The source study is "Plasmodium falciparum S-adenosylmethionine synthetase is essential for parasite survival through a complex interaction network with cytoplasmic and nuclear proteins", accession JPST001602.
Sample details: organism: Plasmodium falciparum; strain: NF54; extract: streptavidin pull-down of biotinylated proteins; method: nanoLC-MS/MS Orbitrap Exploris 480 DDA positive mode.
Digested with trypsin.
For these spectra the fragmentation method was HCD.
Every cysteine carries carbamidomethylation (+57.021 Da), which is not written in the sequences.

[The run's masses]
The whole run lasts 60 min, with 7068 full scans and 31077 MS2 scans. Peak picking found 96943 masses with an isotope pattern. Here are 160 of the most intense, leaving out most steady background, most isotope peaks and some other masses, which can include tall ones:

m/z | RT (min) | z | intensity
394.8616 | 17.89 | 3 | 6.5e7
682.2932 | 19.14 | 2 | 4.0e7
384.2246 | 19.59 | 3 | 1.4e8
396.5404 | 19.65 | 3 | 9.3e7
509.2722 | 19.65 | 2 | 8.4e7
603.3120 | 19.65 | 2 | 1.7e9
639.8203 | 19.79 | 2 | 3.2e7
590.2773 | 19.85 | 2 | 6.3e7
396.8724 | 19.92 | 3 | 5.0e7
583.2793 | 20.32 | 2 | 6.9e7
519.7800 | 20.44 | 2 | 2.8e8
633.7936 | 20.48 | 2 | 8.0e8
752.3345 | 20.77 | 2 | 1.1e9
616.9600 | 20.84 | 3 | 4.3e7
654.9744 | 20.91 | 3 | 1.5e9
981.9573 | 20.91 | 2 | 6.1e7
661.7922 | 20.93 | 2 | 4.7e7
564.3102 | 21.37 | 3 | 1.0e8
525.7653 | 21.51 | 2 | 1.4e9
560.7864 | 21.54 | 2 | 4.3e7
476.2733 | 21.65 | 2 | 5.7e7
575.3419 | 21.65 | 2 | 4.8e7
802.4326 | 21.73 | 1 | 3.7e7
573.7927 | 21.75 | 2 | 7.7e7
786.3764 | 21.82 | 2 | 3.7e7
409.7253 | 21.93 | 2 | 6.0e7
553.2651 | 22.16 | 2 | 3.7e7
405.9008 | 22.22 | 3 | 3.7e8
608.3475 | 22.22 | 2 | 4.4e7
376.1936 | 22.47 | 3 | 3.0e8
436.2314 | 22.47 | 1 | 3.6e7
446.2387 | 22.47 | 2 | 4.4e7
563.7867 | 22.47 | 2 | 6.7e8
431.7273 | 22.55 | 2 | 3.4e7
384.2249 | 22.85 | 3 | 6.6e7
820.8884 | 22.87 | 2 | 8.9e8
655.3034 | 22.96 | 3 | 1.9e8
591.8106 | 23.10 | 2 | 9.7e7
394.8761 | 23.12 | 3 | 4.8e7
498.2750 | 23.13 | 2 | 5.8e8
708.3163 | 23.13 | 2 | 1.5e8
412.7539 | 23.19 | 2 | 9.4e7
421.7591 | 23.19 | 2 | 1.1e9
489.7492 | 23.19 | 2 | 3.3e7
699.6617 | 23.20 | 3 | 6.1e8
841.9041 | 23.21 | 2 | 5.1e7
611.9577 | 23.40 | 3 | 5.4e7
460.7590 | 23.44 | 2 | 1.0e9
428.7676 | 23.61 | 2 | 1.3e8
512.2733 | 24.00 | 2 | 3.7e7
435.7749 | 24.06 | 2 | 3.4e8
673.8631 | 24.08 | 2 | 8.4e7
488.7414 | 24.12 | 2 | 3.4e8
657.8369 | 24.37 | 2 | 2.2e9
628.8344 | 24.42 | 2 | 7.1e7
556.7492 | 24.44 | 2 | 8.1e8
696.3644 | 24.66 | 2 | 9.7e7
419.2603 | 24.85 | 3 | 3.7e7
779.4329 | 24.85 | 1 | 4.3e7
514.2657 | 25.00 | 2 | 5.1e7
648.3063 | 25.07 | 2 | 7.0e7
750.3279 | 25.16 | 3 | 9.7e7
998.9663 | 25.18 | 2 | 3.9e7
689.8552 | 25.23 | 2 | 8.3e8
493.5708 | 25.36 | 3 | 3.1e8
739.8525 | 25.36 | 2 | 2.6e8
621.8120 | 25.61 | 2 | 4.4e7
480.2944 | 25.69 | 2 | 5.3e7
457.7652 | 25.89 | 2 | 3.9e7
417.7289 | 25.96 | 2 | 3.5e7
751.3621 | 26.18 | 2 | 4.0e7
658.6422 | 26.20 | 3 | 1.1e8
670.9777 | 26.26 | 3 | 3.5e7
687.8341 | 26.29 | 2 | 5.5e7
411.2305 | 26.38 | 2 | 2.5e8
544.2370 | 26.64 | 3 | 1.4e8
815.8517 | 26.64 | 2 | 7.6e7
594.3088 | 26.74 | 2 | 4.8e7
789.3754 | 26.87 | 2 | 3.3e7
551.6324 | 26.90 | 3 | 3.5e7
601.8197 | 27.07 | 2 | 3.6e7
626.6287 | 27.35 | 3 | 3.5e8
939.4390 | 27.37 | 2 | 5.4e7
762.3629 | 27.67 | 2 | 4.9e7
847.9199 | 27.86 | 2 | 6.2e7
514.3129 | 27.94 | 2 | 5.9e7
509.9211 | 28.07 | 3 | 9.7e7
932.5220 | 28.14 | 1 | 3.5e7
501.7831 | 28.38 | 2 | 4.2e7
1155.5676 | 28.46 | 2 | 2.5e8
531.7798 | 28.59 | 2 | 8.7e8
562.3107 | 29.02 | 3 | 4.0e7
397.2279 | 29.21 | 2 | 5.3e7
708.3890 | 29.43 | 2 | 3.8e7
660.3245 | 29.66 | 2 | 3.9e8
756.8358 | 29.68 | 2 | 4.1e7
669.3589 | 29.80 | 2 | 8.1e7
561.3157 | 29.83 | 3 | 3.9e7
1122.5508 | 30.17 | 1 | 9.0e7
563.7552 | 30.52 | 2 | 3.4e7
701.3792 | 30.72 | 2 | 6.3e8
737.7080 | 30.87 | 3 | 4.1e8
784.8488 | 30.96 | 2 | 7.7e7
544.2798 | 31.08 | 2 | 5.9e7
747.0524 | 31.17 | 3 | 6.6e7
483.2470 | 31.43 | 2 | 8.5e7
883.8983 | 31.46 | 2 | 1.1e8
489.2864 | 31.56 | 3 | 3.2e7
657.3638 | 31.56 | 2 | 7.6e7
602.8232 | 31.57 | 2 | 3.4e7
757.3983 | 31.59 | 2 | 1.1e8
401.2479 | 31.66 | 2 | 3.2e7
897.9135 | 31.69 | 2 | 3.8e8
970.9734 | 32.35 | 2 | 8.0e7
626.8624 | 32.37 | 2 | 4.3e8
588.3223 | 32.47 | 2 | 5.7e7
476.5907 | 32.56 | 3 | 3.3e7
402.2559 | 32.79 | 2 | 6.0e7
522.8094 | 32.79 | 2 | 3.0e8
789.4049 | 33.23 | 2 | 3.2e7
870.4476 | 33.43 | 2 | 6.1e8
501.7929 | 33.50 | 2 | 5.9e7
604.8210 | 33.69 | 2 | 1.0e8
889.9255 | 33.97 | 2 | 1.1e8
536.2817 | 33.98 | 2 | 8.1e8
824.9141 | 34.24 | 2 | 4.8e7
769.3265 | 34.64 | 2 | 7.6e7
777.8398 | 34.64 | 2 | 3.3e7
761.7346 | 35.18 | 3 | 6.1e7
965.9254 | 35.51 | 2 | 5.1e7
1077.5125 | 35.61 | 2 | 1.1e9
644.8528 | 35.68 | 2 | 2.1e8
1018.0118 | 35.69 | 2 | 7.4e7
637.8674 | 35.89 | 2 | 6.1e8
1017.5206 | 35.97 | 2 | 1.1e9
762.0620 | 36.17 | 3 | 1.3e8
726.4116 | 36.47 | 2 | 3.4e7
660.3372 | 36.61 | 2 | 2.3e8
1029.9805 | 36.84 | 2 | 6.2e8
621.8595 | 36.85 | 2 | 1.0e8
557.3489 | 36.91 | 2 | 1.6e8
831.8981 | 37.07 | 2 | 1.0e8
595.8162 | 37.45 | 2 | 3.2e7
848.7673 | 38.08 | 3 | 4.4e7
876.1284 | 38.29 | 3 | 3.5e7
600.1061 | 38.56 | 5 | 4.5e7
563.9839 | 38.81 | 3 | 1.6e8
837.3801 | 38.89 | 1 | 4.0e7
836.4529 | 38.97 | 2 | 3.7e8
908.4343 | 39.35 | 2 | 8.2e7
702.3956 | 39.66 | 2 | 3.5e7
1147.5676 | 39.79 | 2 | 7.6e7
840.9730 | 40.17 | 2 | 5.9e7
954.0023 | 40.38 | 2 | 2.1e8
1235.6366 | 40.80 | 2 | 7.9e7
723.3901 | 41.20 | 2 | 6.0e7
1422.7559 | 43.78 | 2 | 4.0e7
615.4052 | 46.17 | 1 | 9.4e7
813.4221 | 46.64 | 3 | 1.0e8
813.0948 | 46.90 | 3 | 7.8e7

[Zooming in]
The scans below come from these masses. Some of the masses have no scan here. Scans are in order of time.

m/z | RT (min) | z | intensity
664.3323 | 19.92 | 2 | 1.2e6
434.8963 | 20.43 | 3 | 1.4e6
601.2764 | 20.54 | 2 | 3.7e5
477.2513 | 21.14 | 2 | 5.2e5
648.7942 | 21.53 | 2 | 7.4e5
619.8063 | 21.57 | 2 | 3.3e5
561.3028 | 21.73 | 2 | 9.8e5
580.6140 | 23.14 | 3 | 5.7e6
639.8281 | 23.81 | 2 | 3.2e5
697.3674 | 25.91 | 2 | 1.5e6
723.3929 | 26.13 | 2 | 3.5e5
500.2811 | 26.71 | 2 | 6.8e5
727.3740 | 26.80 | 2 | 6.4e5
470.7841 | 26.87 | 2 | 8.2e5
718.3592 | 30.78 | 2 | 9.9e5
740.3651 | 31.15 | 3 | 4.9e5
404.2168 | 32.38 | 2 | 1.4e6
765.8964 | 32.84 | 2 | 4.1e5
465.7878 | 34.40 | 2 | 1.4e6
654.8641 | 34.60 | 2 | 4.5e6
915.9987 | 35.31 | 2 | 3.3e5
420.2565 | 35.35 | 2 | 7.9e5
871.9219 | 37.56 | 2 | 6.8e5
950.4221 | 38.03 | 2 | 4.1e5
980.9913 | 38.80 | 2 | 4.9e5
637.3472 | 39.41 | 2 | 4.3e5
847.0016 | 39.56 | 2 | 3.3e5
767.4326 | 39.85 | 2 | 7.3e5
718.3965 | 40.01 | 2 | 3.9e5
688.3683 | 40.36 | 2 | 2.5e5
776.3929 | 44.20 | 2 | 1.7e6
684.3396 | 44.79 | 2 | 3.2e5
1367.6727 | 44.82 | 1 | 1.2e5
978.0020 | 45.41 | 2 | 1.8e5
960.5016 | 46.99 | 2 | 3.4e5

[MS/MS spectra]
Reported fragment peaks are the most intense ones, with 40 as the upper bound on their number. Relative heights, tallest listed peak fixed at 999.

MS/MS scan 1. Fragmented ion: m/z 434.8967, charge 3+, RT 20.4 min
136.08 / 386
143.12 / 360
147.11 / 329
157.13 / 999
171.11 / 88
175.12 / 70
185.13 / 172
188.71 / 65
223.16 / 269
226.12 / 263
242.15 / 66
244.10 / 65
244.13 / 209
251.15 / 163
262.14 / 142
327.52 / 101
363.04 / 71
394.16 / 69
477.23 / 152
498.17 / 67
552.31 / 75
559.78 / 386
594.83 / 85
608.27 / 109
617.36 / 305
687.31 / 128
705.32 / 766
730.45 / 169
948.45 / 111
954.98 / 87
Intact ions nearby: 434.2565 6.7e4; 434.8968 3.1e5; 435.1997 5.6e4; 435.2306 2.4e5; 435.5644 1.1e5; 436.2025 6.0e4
Candidate: ALGLDKPMTNDK
P(correct): 99%
Interpreted peaks: 143.12 (int. LG-CO) | 147.11 (y(1)+) | 157.13 (a(2)+) | 171.11 (int. LG) | 185.13 (b(2)+) | 242.15 (b(3)+) | 244.13 (y(2)-H2O+) | 262.14 (y(2)+) | 477.23 (y(4)+) | 559.78 (y(10)++) | 608.27 (y(5)+) | 687.31 (y(6)-H2O+) | 705.32 (y(6)+) | 948.45 (y(8)+)

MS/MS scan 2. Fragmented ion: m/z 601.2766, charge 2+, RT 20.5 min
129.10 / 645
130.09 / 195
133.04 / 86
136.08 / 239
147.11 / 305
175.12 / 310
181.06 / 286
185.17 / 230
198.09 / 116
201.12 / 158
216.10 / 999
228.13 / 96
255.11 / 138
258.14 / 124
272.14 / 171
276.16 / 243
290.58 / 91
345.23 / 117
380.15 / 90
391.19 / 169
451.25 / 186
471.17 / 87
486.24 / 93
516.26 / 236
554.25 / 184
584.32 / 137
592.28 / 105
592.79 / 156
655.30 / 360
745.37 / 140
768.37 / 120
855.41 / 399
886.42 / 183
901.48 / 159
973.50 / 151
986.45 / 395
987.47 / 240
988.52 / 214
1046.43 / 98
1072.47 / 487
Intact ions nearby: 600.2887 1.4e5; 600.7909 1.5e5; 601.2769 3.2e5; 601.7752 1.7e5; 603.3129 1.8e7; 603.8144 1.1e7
Candidate: SQMSITYDEK
P(correct): 99%
Interpreted peaks: 129.10 (y(1)-H2O+) | 130.09 (y(1)-NH3+) | 136.08 (immonium Y) | 147.11 (y(1)+) | 198.09 (b(2)-H2O+) | 201.12 (int. SI) | 216.10 (b(2)+) | 258.14 (y(2)-H2O+) | 276.16 (y(2)+) | 380.15 (int. TYD) | 391.19 (y(3)+) | 554.25 (y(4)+) | 592.28 (precursor-H2O++) | 655.30 (y(5)+) | 768.37 (y(6)+) | 855.41 (y(7)+) | 986.45 (y(8)+)

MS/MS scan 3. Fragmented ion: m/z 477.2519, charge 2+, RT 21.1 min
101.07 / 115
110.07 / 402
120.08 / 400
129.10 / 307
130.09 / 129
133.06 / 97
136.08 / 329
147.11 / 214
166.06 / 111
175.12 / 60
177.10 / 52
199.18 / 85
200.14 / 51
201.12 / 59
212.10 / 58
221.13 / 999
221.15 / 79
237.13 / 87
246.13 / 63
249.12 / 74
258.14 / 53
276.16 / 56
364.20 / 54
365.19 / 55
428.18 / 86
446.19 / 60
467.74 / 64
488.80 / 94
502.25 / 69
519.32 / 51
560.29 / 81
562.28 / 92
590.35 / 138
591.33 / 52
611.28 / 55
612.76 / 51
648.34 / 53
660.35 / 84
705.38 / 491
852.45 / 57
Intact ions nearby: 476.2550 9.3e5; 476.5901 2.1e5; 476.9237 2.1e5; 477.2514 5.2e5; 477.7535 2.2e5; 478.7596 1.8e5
Candidate: TFDASATIK
P(correct): 99%
Interpreted peaks: 120.08 (immonium F) | 129.10 (y(1)-H2O+) | 130.09 (y(1)-NH3+) | 147.11 (y(1)+) | 221.13 (a(2)+) | 249.12 (b(2)+) | 519.32 (y(5)+) | 590.35 (y(6)+) | 705.38 (y(7)+) | 852.45 (y(8)+)

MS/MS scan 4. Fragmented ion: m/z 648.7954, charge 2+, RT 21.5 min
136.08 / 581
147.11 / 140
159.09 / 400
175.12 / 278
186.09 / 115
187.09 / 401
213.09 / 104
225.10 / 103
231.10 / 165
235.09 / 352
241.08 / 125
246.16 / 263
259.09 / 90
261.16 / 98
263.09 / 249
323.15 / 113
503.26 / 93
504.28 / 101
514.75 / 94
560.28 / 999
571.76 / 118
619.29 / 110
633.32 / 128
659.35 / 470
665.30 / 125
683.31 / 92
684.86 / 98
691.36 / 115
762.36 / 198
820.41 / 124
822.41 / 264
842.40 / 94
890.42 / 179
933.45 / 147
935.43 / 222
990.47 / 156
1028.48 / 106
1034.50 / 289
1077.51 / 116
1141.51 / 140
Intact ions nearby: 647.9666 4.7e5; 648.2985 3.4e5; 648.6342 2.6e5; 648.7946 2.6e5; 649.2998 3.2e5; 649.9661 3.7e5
Candidate: MMVDESENITK
P(correct): 99%
Interpreted peaks: 147.11 (y(1)+) | 235.09 (a(2)+) | 263.09 (b(2)+) | 691.36 (y(6)+) | 820.41 (y(7)+) | 935.43 (y(8)+) | 1034.50 (y(9)+)
Probably co-isolated: EENSDLLNHQEEEISR (3+, m/z 647.97): 175.12 (y(1)+) | 259.09 (b(2)+) | 504.28 (y(4)+) | 633.32 (y(5)+) | 762.36 (y(6)+) | 890.42 (y(7)+)

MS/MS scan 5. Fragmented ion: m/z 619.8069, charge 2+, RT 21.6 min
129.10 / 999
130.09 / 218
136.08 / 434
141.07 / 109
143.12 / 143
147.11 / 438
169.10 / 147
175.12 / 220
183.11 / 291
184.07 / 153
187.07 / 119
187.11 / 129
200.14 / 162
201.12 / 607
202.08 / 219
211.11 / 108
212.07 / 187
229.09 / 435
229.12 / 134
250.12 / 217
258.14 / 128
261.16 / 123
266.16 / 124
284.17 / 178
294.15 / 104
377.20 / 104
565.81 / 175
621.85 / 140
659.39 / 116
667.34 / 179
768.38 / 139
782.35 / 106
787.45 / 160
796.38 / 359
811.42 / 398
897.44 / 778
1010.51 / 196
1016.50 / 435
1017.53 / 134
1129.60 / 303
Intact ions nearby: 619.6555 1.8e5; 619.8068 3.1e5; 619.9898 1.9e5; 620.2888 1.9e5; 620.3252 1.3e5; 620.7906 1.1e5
Candidate: NNITEEVYTR
P(correct): 99%
Interpreted peaks: 136.08 (immonium Y) | 175.12 (y(1)+) | 212.07 (b(2)-NH3+) | 229.09 (b(2)+) | 667.34 (y(5)+) | 796.38 (y(6)+) | 897.44 (y(7)+) | 1010.51 (y(8)+)

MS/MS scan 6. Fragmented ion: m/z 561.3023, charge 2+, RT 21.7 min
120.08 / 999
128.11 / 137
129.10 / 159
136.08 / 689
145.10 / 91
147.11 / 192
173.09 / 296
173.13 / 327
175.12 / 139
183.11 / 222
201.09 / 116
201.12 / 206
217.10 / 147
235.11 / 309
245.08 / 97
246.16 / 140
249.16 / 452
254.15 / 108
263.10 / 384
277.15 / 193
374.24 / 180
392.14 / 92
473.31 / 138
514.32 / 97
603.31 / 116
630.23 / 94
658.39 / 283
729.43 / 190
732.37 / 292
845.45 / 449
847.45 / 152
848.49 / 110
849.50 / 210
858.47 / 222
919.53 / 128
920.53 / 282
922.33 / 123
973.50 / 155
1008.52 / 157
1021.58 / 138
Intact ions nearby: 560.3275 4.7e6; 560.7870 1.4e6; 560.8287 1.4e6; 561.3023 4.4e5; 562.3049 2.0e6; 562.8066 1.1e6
Candidate: IYIENTNVR
P(correct): 99%
Interpreted peaks: 136.08 (immonium Y) | 175.12 (y(1)+) | 249.16 (a(2)+) | 277.15 (b(2)+) | 732.37 (y(6)+) | 845.45 (y(7)+)
Probably co-isolated: FDEAGQVNLK (2+, m/z 560.79): 147.11 (y(1)+) | 263.10 (b(2)+) | 374.24 (y(3)+) | 392.14 (b(3)+) | 473.31 (y(4)+) | 658.39 (y(6)+) | 729.43 (y(7)+) | 858.47 (y(8)+) | 973.50 (y(9)+)

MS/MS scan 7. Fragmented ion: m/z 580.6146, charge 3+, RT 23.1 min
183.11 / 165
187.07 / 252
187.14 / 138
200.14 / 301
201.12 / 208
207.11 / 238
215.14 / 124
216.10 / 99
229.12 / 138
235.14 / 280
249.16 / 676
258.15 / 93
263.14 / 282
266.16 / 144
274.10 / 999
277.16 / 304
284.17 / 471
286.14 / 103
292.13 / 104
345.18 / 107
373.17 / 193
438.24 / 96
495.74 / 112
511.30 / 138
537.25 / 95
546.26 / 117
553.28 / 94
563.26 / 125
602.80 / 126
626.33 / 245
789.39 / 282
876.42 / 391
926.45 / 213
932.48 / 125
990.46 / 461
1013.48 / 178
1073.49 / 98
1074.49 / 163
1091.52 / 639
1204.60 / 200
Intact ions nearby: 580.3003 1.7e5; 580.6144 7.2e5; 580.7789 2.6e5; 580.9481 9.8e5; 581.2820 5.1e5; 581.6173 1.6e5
Candidate: SGEVYLTNSYDNIHK
P(correct): 99%
Interpreted peaks: 187.07 (int. GE) | 187.14 (int. LT-CO) | 201.12 (int. EV-CO) | 215.14 (int. LT) | 216.10 (int. TN) | 229.12 (int. EV) | 235.14 (int. VY-CO) | 249.16 (int. YL-CO) | 263.14 (int. VY) | 266.16 (y(2)-H2O+) | 274.10 (b(3)+) | 277.16 (int. YL) | 284.17 (y(2)+) | 286.14 (int. GEV) | 345.18 (a(4)+) | 373.17 (b(4)+) | 495.74 (y(8)++) | 511.30 (y(4)+) | 537.25 (y(9)-H2O++) | 546.26 (y(9)++) | 602.80 (y(10)++) | 626.33 (y(5)+) | 789.39 (y(6)+) | 876.42 (y(7)+) | 990.46 (y(8)+) | 1073.49 (y(9)-H2O+) | 1074.49 (y(9)-NH3+) | 1091.52 (y(9)+) | 1204.60 (y(10)+)

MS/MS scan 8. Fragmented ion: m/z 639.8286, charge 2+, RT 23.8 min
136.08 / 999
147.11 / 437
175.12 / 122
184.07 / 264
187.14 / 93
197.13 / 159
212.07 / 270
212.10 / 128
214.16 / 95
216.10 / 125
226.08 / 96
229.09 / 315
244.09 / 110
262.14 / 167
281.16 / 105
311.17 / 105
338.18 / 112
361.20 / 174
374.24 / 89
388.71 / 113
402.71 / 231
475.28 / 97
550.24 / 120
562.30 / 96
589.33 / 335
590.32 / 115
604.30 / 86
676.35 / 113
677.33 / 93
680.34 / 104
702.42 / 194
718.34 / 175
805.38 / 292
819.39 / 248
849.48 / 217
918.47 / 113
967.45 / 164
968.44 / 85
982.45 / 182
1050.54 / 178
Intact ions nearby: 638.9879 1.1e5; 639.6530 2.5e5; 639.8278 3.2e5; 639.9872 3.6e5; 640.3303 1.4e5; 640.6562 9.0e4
Candidate: NNSNFINTNIK
P(correct): 99%
Interpreted peaks: 147.11 (y(1)+) | 212.07 (b(2)-NH3+) | 229.09 (b(2)+) | 374.24 (y(3)+) | 589.33 (y(5)+) | 702.42 (y(6)+) | 849.48 (y(7)+)

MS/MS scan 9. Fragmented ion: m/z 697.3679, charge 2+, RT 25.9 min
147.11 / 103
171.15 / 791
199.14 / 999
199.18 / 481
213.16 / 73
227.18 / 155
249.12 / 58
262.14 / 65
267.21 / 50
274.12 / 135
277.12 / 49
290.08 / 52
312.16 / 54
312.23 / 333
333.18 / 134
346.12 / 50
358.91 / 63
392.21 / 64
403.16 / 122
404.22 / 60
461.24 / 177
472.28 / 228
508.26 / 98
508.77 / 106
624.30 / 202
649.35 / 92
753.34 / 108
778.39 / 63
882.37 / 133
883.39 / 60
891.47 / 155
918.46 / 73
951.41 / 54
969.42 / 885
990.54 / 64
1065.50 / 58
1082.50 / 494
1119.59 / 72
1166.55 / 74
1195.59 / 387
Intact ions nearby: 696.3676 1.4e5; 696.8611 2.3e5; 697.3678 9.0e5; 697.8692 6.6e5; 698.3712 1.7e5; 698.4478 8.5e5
Candidate: VVIISEEYGAADK
P(correct): 99%
Interpreted peaks: 147.11 (y(1)+) | 171.15 (a(2)+) | 199.14 (b(2)+) | 199.18 (int. II-CO) | 213.16 (int. VI) | 227.18 (int. II) | 262.14 (y(2)+) | 312.23 (b(3)+) | 333.18 (y(3)+) | 346.12 (int. SEE) | 404.22 (y(4)+) | 461.24 (y(5)+) | 624.30 (y(6)+) | 753.34 (y(7)+) | 951.41 (y(9)-H2O+) | 969.42 (y(9)+) | 1082.50 (y(10)+) | 1195.59 (y(11)+)

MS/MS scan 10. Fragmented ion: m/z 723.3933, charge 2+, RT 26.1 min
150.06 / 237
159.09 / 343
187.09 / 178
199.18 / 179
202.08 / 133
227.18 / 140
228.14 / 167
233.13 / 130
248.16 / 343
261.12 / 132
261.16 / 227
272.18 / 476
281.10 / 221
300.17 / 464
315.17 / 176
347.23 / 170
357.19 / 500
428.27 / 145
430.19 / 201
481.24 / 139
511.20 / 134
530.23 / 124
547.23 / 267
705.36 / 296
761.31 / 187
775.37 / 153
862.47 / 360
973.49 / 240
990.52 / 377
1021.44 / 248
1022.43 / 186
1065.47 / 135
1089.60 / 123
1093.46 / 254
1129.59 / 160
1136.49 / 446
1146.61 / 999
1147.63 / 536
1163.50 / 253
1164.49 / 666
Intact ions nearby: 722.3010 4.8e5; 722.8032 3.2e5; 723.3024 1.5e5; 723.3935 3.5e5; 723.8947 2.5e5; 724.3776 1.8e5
Candidate: IWGVQNNTSVVTK
P(correct): 99%
Interpreted peaks: 159.09 (immonium W) | 228.14 (int. VQ) | 248.16 (y(2)+) | 272.18 (a(2)+) | 300.17 (b(2)+) | 347.23 (y(3)+) | 357.19 (b(3)+) | 862.47 (y(8)+) | 973.49 (y(9)-NH3+) | 990.52 (y(9)+) | 1089.60 (y(10)+) | 1129.59 (y(11)-NH3+) | 1146.61 (y(11)+)

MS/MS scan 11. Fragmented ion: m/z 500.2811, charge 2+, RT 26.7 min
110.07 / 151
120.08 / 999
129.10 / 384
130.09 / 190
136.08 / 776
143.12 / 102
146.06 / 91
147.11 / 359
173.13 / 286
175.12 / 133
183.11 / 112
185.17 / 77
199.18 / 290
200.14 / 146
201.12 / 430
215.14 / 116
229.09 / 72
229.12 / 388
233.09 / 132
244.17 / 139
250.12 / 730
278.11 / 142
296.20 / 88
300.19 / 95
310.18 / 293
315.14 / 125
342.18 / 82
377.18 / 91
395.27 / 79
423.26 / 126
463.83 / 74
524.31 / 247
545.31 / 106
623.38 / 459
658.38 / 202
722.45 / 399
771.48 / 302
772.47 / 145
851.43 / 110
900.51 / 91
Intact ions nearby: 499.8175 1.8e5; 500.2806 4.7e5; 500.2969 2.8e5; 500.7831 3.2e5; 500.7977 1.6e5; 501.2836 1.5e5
Candidate: NYVVTLYK
P(correct): 99%
Interpreted peaks: 129.10 (y(1)-H2O+) | 130.09 (y(1)-NH3+) | 136.08 (immonium Y) | 147.11 (y(1)+) | 173.13 (int. VT-CO) | 183.11 (int. VT-H2O) | 201.12 (int. VT) | 215.14 (int. TL) | 250.12 (a(2)+) | 278.11 (b(2)+) | 300.19 (int. VVT) | 310.18 (y(2)+) | 377.18 (b(3)+) | 423.26 (y(3)+) | 524.31 (y(4)+) | 623.38 (y(5)+) | 722.45 (y(6)+)

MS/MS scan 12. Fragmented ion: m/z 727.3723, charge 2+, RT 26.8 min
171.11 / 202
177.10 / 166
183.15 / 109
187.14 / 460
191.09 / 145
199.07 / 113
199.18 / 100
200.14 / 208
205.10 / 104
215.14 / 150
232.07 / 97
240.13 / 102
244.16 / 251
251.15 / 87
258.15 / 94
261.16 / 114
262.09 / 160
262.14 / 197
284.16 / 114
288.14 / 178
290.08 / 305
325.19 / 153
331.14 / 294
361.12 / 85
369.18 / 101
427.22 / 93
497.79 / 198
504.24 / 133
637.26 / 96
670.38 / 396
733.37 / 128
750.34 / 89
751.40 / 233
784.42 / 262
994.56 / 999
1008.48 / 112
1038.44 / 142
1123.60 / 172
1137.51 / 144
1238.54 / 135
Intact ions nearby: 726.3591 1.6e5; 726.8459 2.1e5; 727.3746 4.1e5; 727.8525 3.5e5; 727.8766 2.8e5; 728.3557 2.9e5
Candidate: VACEPINPSELPK
P(correct): 99%
Interpreted peaks: 171.11 (b(2)+) | 244.16 (y(2)+) | 325.19 (int. PIN) | 331.14 (b(3)+) | 361.12 (int. ACE) | 427.22 (int. PSEL) | 497.79 (y(9)++) | 670.38 (y(6)+) | 784.42 (y(7)+) | 994.56 (y(9)+) | 1123.60 (y(10)+)

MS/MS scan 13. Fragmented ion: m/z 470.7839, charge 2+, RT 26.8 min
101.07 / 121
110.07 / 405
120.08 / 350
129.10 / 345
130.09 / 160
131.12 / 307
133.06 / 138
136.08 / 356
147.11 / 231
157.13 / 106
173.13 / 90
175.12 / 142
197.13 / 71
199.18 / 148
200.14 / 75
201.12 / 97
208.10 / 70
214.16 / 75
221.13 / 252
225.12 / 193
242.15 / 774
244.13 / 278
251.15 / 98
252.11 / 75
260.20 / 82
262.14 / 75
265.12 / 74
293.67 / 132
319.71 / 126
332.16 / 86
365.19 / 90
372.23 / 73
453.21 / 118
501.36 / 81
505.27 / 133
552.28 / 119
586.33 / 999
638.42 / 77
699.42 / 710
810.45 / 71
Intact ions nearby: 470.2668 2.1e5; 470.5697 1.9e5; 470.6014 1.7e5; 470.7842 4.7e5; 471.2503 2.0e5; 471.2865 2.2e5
Candidate: LQLPSNLR
P(correct): 90%
Interpreted peaks: 101.07 (immonium Q) | 175.12 (y(1)+) | 214.16 (a(2)+) | 225.12 (b(2)-NH3+) | 242.15 (b(2)+) | 293.67 (y(5)++) | 586.33 (y(5)+) | 699.42 (y(6)+) | 810.45 (y(7)-NH3+)

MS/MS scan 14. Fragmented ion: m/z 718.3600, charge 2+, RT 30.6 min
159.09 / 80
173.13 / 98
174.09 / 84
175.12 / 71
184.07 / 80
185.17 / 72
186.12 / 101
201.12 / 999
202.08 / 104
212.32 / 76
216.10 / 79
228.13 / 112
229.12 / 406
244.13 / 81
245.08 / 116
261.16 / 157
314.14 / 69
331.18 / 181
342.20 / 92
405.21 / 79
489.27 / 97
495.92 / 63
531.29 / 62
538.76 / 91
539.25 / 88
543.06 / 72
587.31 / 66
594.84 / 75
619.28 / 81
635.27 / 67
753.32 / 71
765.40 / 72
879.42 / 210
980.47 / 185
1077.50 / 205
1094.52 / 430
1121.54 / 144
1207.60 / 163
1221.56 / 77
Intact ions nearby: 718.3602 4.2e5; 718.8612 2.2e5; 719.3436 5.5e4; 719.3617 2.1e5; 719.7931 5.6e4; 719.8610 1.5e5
Candidate: DIINTNEFDINK
P(correct): 99%
Interpreted peaks: 201.12 (a(2)+) | 216.10 (int. NT) | 228.13 (int. IN) | 229.12 (b(2)+) | 244.13 (y(2)-NH3+) | 261.16 (y(2)+) | 342.20 (b(3)+) | 489.27 (y(4)+) | 538.76 (y(9)-H2O++) | 539.25 (y(9)-NH3++) | 879.42 (y(7)+) | 980.47 (y(8)+) | 1077.50 (y(9)-NH3+) | 1094.52 (y(9)+) | 1207.60 (y(10)+)

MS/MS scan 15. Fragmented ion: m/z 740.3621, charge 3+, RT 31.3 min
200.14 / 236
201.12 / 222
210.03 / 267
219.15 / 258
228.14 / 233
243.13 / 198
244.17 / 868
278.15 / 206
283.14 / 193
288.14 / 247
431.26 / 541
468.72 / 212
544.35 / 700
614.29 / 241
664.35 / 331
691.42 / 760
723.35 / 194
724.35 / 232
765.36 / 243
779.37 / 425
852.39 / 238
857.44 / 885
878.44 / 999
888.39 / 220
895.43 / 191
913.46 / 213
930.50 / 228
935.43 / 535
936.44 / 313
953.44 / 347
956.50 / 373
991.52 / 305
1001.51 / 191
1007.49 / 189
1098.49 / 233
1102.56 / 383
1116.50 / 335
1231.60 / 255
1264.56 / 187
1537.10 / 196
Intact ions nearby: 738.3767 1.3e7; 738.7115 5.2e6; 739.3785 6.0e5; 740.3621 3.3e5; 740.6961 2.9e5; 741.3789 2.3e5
Candidate: GVHSDLNETYFVGDINDVPK
P(correct): 90%
Interpreted peaks: 244.17 (y(2)+) | 468.72 (b(9)-NH3++) | 723.35 (b(7)+) | 852.39 (b(8)+) | 857.44 (y(8)+) | 935.43 (b(9)-H2O+) | 953.44 (b(9)+) | 956.50 (y(9)+) | 1098.49 (b(10)-H2O+) | 1116.50 (b(10)+)

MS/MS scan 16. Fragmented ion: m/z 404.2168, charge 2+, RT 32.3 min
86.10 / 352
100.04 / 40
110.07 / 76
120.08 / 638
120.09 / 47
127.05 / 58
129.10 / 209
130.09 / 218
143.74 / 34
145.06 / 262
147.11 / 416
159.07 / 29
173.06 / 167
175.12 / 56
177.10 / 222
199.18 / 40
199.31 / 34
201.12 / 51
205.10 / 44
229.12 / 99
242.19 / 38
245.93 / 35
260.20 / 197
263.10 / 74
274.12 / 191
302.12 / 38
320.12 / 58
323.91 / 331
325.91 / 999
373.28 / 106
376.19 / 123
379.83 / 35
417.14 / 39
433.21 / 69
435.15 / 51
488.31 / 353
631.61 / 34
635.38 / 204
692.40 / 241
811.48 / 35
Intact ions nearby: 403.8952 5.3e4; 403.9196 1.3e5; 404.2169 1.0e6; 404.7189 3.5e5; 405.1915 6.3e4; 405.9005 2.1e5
Candidate: N(+0.98)GFDLLK
P(correct): 99%
Interpreted peaks: 86.10 (immonium L/I) | 120.08 (immonium F) | 129.10 (y(1)-H2O+) | 130.09 (y(1)-NH3+) | 145.06 (a(2)+) | 147.11 (y(1)+) | 173.06 (b(2)+) | 177.10 (int. GF-CO) | 201.12 (int. DL-CO) | 205.10 (int. GF) | 229.12 (int. DL) | 242.19 (y(2)-H2O+) | 260.20 (y(2)+) | 263.10 (int. FD) | 302.12 (b(3)-H2O+) | 320.12 (b(3)+) | 373.28 (y(3)+) | 376.19 (int. FDL) | 417.14 (b(4)-H2O+) | 433.21 (int. GFDL) | 435.15 (b(4)+) | 488.31 (y(4)+) | 635.38 (y(5)+) | 692.40 (y(6)+)

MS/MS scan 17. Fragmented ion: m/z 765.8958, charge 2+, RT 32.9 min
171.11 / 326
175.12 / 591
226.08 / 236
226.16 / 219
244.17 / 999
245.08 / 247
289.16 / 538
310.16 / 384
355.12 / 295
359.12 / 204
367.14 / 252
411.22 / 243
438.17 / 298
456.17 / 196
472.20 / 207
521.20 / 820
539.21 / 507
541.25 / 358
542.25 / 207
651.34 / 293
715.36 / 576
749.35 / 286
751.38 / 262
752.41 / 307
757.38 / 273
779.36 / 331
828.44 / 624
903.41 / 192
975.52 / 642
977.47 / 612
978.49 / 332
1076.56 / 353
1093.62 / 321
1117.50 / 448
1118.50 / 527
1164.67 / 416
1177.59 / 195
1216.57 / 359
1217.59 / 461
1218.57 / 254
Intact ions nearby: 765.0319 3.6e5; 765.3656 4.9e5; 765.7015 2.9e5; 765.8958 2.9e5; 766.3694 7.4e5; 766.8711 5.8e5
Candidate: NN(+0.98)HADLILLDTYK
P(correct): 20%
Not ruled out: N(+0.98)NHADLILLDTYK 15%; something else 65%
Interpreted peaks, assuming the first: 367.14 (b(3)+) | 411.22 (y(3)+) | 438.17 (b(4)+) | 751.38 (a(7)+) | 752.41 (y(6)+) | 757.38 (precursor-NH3++) | 779.36 (b(7)+) | 1093.62 (y(9)+) | 1164.67 (y(10)+)

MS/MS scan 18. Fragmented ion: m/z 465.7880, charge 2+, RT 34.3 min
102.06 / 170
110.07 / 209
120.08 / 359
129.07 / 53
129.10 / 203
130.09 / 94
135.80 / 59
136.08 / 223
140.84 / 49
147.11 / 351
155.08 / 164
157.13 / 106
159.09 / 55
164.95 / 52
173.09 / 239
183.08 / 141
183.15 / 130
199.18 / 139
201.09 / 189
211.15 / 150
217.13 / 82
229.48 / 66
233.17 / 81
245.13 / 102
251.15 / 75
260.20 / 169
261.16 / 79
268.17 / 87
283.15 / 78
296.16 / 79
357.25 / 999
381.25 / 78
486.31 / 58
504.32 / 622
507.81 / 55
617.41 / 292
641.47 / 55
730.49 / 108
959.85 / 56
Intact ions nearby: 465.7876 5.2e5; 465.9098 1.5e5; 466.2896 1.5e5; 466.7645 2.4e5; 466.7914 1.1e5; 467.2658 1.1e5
Candidate: EAIIFPLK
P(correct): 99%
Interpreted peaks: 102.06 (a(1)+) | 120.08 (immonium F) | 129.10 (y(1)-H2O+) | 130.09 (y(1)-NH3+) | 147.11 (y(1)+) | 173.09 (a(2)+) | 183.08 (b(2)-H2O+) | 183.15 (int. PL-CO) | 201.09 (b(2)+) | 211.15 (int. PL) | 217.13 (int. FP-CO) | 233.17 (int. IF-CO) | 245.13 (int. FP) | 260.20 (y(2)+) | 261.16 (int. IF) | 296.16 (b(3)-H2O+) | 357.25 (y(3)+) | 486.31 (y(4)-H2O+) | 504.32 (y(4)+) | 617.41 (y(5)+) | 730.49 (y(6)+)

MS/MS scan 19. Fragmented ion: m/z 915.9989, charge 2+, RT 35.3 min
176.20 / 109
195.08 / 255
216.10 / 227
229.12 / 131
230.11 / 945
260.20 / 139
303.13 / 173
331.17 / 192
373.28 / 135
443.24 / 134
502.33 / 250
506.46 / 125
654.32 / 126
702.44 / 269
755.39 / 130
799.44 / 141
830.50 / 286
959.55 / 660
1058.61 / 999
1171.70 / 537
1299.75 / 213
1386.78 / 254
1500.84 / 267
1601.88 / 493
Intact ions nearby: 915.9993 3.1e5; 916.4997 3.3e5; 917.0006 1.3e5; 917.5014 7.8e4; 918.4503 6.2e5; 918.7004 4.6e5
Candidate: TQTNSQIVEQSIELLK
P(correct): 99%
Interpreted peaks: 216.10 (int. TN) | 230.11 (b(2)+) | 260.20 (y(2)+) | 303.13 (int. TNS) | 331.17 (b(3)+) | 373.28 (y(3)+) | 502.33 (y(4)+) | 702.44 (y(6)+) | 830.50 (y(7)+) | 959.55 (y(8)+) | 1058.61 (y(9)+) | 1171.70 (y(10)+) | 1299.75 (y(11)+) | 1386.78 (y(12)+) | 1500.84 (y(13)+) | 1601.88 (y(14)+)

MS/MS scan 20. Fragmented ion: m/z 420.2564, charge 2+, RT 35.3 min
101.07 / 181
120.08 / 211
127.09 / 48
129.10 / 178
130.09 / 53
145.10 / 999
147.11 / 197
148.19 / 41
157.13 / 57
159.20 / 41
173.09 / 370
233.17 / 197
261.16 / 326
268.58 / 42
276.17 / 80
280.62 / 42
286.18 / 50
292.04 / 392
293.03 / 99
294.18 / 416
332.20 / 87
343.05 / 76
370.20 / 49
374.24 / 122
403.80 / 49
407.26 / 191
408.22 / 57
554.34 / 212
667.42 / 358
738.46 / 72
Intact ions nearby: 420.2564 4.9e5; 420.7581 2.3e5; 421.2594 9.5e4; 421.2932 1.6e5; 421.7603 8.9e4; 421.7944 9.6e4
Candidate: TALFIFK
P(correct): 99%
Interpreted peaks: 120.08 (immonium F) | 129.10 (y(1)-H2O+) | 130.09 (y(1)-NH3+) | 145.10 (a(2)+) | 147.11 (y(1)+) | 173.09 (b(2)+) | 233.17 (int. LF-CO) | 261.16 (int. LF) | 276.17 (y(2)-H2O+) | 286.18 (b(3)+) | 294.18 (y(2)+) | 332.20 (int. ALF) | 374.24 (int. LFI) | 407.26 (y(3)+) | 554.34 (y(4)+) | 667.42 (y(5)+) | 738.46 (y(6)+)

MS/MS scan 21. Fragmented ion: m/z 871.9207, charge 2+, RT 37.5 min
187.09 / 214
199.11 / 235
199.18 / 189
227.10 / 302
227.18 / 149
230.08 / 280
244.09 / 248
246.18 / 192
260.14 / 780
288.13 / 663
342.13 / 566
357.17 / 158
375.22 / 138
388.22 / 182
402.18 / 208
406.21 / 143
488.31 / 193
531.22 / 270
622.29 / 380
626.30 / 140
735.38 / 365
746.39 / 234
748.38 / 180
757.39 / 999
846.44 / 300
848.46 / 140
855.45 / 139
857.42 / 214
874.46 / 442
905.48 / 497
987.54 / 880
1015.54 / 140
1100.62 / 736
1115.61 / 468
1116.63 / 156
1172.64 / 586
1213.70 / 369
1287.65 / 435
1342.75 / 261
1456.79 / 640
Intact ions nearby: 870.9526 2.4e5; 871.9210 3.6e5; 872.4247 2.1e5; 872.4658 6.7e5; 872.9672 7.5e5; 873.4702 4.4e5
Candidate: DNPEDGPLGLLSECVK
P(correct): 99%
Interpreted peaks: 230.08 (b(2)+) | 246.18 (y(2)+) | 342.13 (int. PED) | 406.21 (y(3)+) | 622.29 (y(5)+) | 735.38 (y(6)+) | 748.38 (y(14)-H2O++) | 757.39 (y(14)++) | 848.46 (y(7)+) | 905.48 (y(8)+) | 1115.61 (y(10)+) | 1172.64 (y(11)+) | 1287.65 (y(12)+)
Probably co-isolated: TWNELLLQEEIEVK (2+, m/z 872.47): 288.13 (b(2)+) | 402.18 (b(3)+) | 488.31 (y(4)+) | 531.22 (b(4)+) | 746.39 (y(6)+) | 874.46 (y(7)+) | 987.54 (y(8)+) | 1100.62 (y(9)+) | 1213.70 (y(10)+) | 1342.75 (y(11)+) | 1456.79 (y(12)+)

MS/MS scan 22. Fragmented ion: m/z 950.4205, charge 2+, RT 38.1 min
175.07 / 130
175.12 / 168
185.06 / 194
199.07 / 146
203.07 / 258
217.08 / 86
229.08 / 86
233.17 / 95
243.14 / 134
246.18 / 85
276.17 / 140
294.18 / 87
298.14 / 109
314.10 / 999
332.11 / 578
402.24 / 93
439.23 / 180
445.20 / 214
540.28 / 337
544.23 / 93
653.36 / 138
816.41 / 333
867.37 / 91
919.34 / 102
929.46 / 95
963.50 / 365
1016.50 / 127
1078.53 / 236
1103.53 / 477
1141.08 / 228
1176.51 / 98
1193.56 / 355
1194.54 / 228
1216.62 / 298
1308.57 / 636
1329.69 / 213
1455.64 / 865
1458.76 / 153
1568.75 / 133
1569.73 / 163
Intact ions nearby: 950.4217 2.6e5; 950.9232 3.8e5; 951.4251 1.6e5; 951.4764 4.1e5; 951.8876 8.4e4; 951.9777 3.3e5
Candidate: DSELFDDDFYLTYTR
P(correct): 99%
Interpreted peaks: 175.07 (a(2)+) | 175.12 (y(1)+) | 185.06 (b(2)-H2O+) | 199.07 (int. SE-H2O) | 203.07 (b(2)+) | 217.08 (int. SE) | 243.14 (int. EL) | 276.17 (y(2)+) | 314.10 (b(3)-H2O+) | 332.11 (b(3)+) | 439.23 (y(3)+) | 445.20 (b(4)+) | 540.28 (y(4)+) | 653.36 (y(5)+) | 919.34 (b(8)-H2O+) | 963.50 (y(7)+) | 1078.53 (y(8)+) | 1176.51 (y(9)-NH3+) | 1193.56 (y(9)+) | 1308.57 (y(10)+) | 1455.64 (y(11)+) | 1568.75 (y(12)+)

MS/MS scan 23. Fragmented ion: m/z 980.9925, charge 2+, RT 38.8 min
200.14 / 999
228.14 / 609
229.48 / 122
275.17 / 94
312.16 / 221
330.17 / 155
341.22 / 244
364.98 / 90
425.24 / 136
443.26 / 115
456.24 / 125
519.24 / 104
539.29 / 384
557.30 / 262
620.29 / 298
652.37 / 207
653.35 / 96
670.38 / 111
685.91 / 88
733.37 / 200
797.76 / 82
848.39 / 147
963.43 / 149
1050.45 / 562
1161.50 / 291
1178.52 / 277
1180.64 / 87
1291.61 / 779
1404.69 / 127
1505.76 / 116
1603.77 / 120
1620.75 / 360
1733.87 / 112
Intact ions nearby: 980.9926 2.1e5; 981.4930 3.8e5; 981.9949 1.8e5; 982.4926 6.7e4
Candidate: NIIDTILQSDDITDEQK
P(correct): 99%
Interpreted peaks: 200.14 (a(2)+) | 228.14 (b(2)+) | 275.17 (y(2)+) | 312.16 (int. IDT-H2O) | 330.17 (int. IDT) | 341.22 (b(3)+) | 456.24 (b(4)+) | 519.24 (y(4)+) | 539.29 (b(5)-H2O+) | 557.30 (b(5)+) | 620.29 (y(5)+) | 652.37 (b(6)-H2O+) | 653.35 (b(6)-NH3+) | 670.38 (b(6)+) | 733.37 (y(6)+) | 848.39 (y(7)+) | 963.43 (y(8)+) | 1050.45 (y(9)+) | 1161.50 (y(10)-NH3+) | 1178.52 (y(10)+) | 1291.61 (y(11)+) | 1404.69 (y(12)+) | 1505.76 (y(13)+) | 1620.75 (y(14)+) | 1733.87 (y(15)+)

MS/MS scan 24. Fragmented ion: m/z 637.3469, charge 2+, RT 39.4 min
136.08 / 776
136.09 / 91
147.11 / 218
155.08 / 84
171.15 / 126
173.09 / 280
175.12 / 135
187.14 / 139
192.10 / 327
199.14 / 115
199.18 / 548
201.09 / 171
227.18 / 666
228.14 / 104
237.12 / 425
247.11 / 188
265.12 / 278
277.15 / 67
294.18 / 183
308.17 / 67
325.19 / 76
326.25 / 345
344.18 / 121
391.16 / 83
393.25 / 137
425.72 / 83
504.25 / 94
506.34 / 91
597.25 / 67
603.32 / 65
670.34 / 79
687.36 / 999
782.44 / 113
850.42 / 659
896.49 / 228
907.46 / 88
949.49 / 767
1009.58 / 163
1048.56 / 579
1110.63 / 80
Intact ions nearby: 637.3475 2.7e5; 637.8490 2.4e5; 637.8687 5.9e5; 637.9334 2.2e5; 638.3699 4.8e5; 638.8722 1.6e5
Candidate: YTINEFLVFK
P(correct): 99%
Interpreted peaks: 136.08 (immonium Y) | 147.11 (y(1)+) | 237.12 (a(2)+) | 247.11 (b(2)-H2O+) | 265.12 (b(2)+) | 277.15 (y(2)-NH3+) | 294.18 (y(2)+) | 391.16 (int. NEF) | 393.25 (y(3)+) | 504.25 (int. INEF) | 506.34 (y(4)+) | 896.49 (y(7)+) | 1009.58 (y(8)+) | 1110.63 (y(9)+)
Probably co-isolated: LLVVYPWTQR (2+, m/z 637.87): 175.12 (y(1)+) | 227.18 (b(2)+) | 326.25 (b(3)+) | 687.36 (y(5)+) | 850.42 (y(6)+) | 949.49 (y(7)+) | 1048.56 (y(8)+)

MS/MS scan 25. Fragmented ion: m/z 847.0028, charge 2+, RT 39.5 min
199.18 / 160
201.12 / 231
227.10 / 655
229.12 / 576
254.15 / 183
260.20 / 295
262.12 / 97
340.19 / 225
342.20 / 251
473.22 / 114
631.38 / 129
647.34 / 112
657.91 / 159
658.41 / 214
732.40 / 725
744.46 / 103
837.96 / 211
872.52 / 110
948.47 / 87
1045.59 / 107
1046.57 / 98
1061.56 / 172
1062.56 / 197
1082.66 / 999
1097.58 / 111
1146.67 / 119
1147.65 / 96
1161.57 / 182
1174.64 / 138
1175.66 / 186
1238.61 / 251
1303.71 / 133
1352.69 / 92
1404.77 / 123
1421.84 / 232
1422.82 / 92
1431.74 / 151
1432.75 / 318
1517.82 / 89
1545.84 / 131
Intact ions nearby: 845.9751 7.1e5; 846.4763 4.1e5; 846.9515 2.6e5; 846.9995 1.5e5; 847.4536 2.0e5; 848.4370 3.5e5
Candidate: ATVPEIPIQINSGLLK
P(correct): 90%
Interpreted peaks: 254.15 (b(3)-H2O+) | 260.20 (y(2)+) | 340.19 (int. PEI) | 631.38 (y(6)+) | 744.46 (y(7)+) | 872.52 (y(8)+) | 1045.59 (b(10)-NH3+) | 1082.66 (y(10)+) | 1421.84 (y(13)+)

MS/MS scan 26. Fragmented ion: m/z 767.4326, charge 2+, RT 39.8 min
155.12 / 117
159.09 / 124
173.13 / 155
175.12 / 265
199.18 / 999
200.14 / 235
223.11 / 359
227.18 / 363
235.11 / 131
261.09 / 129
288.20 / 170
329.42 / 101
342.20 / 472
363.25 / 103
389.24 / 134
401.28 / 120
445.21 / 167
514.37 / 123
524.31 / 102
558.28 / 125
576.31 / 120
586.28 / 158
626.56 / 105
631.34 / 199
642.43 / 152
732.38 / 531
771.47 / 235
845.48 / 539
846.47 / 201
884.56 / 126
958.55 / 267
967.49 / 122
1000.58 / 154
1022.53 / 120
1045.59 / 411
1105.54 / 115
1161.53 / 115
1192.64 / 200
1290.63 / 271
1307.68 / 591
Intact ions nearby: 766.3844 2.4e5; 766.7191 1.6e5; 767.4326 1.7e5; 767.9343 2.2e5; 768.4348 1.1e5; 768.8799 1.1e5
Candidate: LLDFSLLTNQEIK
P(correct): 99%
Interpreted peaks: 199.18 (a(2)+) | 227.18 (b(2)+) | 235.11 (int. FS) | 342.20 (b(3)+) | 389.24 (y(3)+) | 558.28 (b(5)-H2O+) | 576.31 (b(5)+) | 631.34 (y(5)+) | 732.38 (y(6)+) | 845.48 (y(7)+) | 958.55 (y(8)+) | 1045.59 (y(9)+) | 1192.64 (y(10)+) | 1307.68 (y(11)+)

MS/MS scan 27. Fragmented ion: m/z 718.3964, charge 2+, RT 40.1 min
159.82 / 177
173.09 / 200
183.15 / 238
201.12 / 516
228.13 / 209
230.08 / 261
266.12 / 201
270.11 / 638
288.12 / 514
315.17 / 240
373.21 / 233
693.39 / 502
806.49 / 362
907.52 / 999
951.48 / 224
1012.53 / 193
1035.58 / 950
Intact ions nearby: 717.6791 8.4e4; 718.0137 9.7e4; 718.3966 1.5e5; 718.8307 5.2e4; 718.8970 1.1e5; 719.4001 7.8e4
Candidate: ATDIQTLYEILR
P(correct): 99%
Interpreted peaks: 173.09 (b(2)+) | 270.11 (b(3)-H2O+) | 288.12 (b(3)+) | 693.39 (y(5)+) | 806.49 (y(6)+) | 907.52 (y(7)+) | 1035.58 (y(8)+)

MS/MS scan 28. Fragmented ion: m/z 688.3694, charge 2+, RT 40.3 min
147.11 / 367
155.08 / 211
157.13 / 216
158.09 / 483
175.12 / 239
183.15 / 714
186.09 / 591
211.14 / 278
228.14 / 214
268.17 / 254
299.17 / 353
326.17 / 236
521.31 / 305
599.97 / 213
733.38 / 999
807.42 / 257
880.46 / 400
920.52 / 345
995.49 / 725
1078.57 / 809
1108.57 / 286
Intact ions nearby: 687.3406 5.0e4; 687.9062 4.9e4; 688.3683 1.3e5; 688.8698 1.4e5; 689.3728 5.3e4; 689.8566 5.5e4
Candidate: IGPIDFPDFNIK
P(correct): 99%
Interpreted peaks: 147.11 (y(1)+) | 268.17 (b(3)+) | 326.17 (int. PID) | 521.31 (y(4)+) | 733.38 (y(6)+) | 880.46 (y(7)+) | 995.49 (y(8)+) | 1108.57 (y(9)+)

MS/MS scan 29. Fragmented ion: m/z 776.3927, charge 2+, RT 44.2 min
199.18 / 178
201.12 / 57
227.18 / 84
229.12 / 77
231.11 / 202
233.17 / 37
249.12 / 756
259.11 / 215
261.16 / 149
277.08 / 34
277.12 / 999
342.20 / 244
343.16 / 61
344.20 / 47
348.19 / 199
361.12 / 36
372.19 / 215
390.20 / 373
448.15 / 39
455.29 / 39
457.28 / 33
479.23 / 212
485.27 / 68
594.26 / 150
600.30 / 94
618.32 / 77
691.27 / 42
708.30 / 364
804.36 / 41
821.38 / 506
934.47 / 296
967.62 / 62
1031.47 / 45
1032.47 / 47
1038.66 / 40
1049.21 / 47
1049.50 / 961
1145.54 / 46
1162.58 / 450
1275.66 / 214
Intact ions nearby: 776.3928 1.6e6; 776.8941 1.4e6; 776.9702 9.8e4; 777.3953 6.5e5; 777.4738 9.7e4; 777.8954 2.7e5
Candidate: EFLIDILNDMSNK
P(correct): 99%
Interpreted peaks: 199.18 (int. LI-CO) | 201.12 (int. ID-CO) | 227.18 (int. LI) | 229.12 (int. ID) | 249.12 (a(2)+) | 259.11 (b(2)-H2O+) | 261.16 (y(2)+) | 277.12 (b(2)+) | 342.20 (int. LID) | 343.16 (int. LND) | 348.19 (y(3)+) | 361.12 (int. NDM) | 372.19 (b(3)-H2O+) | 390.20 (b(3)+) | 448.15 (int. NDMS) | 455.29 (int. LIDI) | 479.23 (y(4)+) | 485.27 (b(4)-H2O+) | 594.26 (y(5)+) | 600.30 (b(5)-H2O+) | 618.32 (b(5)+) | 691.27 (y(6)-NH3+) | 708.30 (y(6)+) | 804.36 (y(7)-NH3+) | 821.38 (y(7)+) | 934.47 (y(8)+) | 1032.47 (y(9)-NH3+) | 1049.50 (y(9)+) | 1145.54 (y(10)-NH3+) | 1162.58 (y(10)+) | 1275.66 (y(11)+)

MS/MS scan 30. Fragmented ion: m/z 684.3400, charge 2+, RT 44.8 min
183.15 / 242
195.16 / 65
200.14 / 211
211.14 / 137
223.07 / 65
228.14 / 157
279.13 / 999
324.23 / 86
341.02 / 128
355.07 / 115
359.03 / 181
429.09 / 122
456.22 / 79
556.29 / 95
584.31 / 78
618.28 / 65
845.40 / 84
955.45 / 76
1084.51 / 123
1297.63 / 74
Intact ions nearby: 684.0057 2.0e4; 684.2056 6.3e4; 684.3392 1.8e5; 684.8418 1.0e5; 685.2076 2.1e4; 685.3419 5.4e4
Candidate: NILNEFNIMPY
P(correct): 85%
Not ruled out: something else 15%
Interpreted peaks: 200.14 (a(2)+) | 228.14 (b(2)+) | 279.13 (y(2)+) | 456.22 (int. NIMP) | 584.31 (b(5)+) | 845.40 (b(7)+)

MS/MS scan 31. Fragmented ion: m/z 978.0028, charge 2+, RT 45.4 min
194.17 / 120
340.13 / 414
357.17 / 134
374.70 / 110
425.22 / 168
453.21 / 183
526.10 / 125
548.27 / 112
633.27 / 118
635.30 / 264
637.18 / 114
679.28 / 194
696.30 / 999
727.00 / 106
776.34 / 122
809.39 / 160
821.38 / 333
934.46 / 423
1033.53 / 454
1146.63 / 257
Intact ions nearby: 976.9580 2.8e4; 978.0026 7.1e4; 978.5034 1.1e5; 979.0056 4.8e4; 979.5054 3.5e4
Candidate: (-17.03)-QNNLNELIVLWSGNTEK
P(correct): 99%
Interpreted peaks: 340.13 (b(3)+) | 453.21 (b(4)+) | 548.27 (y(5)+) | 635.30 (y(6)+) | 679.28 (b(6)-NH3+) | 696.30 (b(6)+) | 809.39 (b(7)+) | 821.38 (y(7)+) | 934.46 (y(8)+) | 1033.53 (y(9)+) | 1146.63 (y(10)+)

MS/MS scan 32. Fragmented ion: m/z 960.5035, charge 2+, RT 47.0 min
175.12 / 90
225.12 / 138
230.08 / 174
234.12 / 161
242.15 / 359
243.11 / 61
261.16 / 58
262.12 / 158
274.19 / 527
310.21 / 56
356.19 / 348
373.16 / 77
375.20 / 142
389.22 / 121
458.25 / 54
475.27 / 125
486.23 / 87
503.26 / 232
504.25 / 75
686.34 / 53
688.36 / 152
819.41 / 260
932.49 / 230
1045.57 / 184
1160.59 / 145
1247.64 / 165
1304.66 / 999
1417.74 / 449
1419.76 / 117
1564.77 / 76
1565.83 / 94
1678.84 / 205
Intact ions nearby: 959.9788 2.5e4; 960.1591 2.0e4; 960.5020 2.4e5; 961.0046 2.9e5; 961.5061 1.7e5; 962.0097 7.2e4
Candidate: LQNFIGSDIIMALDDVR
P(correct): 99%
Interpreted peaks: 175.12 (y(1)+) | 225.12 (b(2)-NH3+) | 234.12 (int. NF-CO) | 242.15 (b(2)+) | 243.11 (int. QN) | 261.16 (int. FI) | 262.12 (int. NF) | 274.19 (y(2)+) | 356.19 (b(3)+) | 375.20 (int. NFI) | 389.22 (y(3)+) | 475.27 (a(4)+) | 486.23 (b(4)-NH3+) | 503.26 (b(4)+) | 504.25 (y(4)+) | 688.36 (y(6)+) | 819.41 (y(7)+) | 932.49 (y(8)+) | 1045.57 (y(9)+) | 1160.59 (y(10)+) | 1247.64 (y(11)+) | 1304.66 (y(12)+) | 1417.74 (y(13)+) | 1678.84 (y(15)+)

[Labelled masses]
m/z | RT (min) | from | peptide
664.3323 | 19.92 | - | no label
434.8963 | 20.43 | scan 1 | ALGLDKPMTNDK
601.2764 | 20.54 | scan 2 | SQMSITYDEK
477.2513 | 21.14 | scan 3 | TFDASATIK
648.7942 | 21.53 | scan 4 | MMVDESENITK
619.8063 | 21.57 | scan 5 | NNITEEVYTR
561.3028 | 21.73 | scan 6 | IYIENTNVR
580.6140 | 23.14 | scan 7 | SGEVYLTNSYDNIHK
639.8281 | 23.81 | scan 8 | NNSNFINTNIK
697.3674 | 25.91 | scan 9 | VVIISEEYGAADK
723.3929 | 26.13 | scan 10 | IWGVQNNTSVVTK
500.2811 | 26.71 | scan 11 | NYVVTLYK
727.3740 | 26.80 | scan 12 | VACEPINPSELPK
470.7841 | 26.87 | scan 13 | LQLPSNLR
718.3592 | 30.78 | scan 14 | DIINTNEFDINK
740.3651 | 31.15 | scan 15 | GVHSDLNETYFVGDINDVPK
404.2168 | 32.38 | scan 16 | N(+0.98)GFDLLK
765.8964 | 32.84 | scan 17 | NN(+0.98)HADLILLDTYK (only a guess)
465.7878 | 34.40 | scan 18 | EAIIFPLK
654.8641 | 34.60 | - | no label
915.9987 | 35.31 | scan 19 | TQTNSQIVEQSIELLK
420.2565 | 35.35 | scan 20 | TALFIFK
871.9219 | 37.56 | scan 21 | DNPEDGPLGLLSECVK
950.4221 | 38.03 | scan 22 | DSELFDDDFYLTYTR
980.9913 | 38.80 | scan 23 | NIIDTILQSDDITDEQK
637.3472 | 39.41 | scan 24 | YTINEFLVFK
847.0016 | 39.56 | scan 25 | ATVPEIPIQINSGLLK
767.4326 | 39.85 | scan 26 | LLDFSLLTNQEIK
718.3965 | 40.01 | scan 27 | ATDIQTLYEILR
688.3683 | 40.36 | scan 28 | IGPIDFPDFNIK
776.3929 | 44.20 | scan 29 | EFLIDILNDMSNK
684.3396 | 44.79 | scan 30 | NILNEFNIMPY
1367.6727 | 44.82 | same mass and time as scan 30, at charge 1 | NILNEFNIMPY
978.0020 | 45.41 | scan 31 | (-17.03)-QNNLNELIVLWSGNTEK
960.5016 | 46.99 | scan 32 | LQNFIGSDIIMALDDVR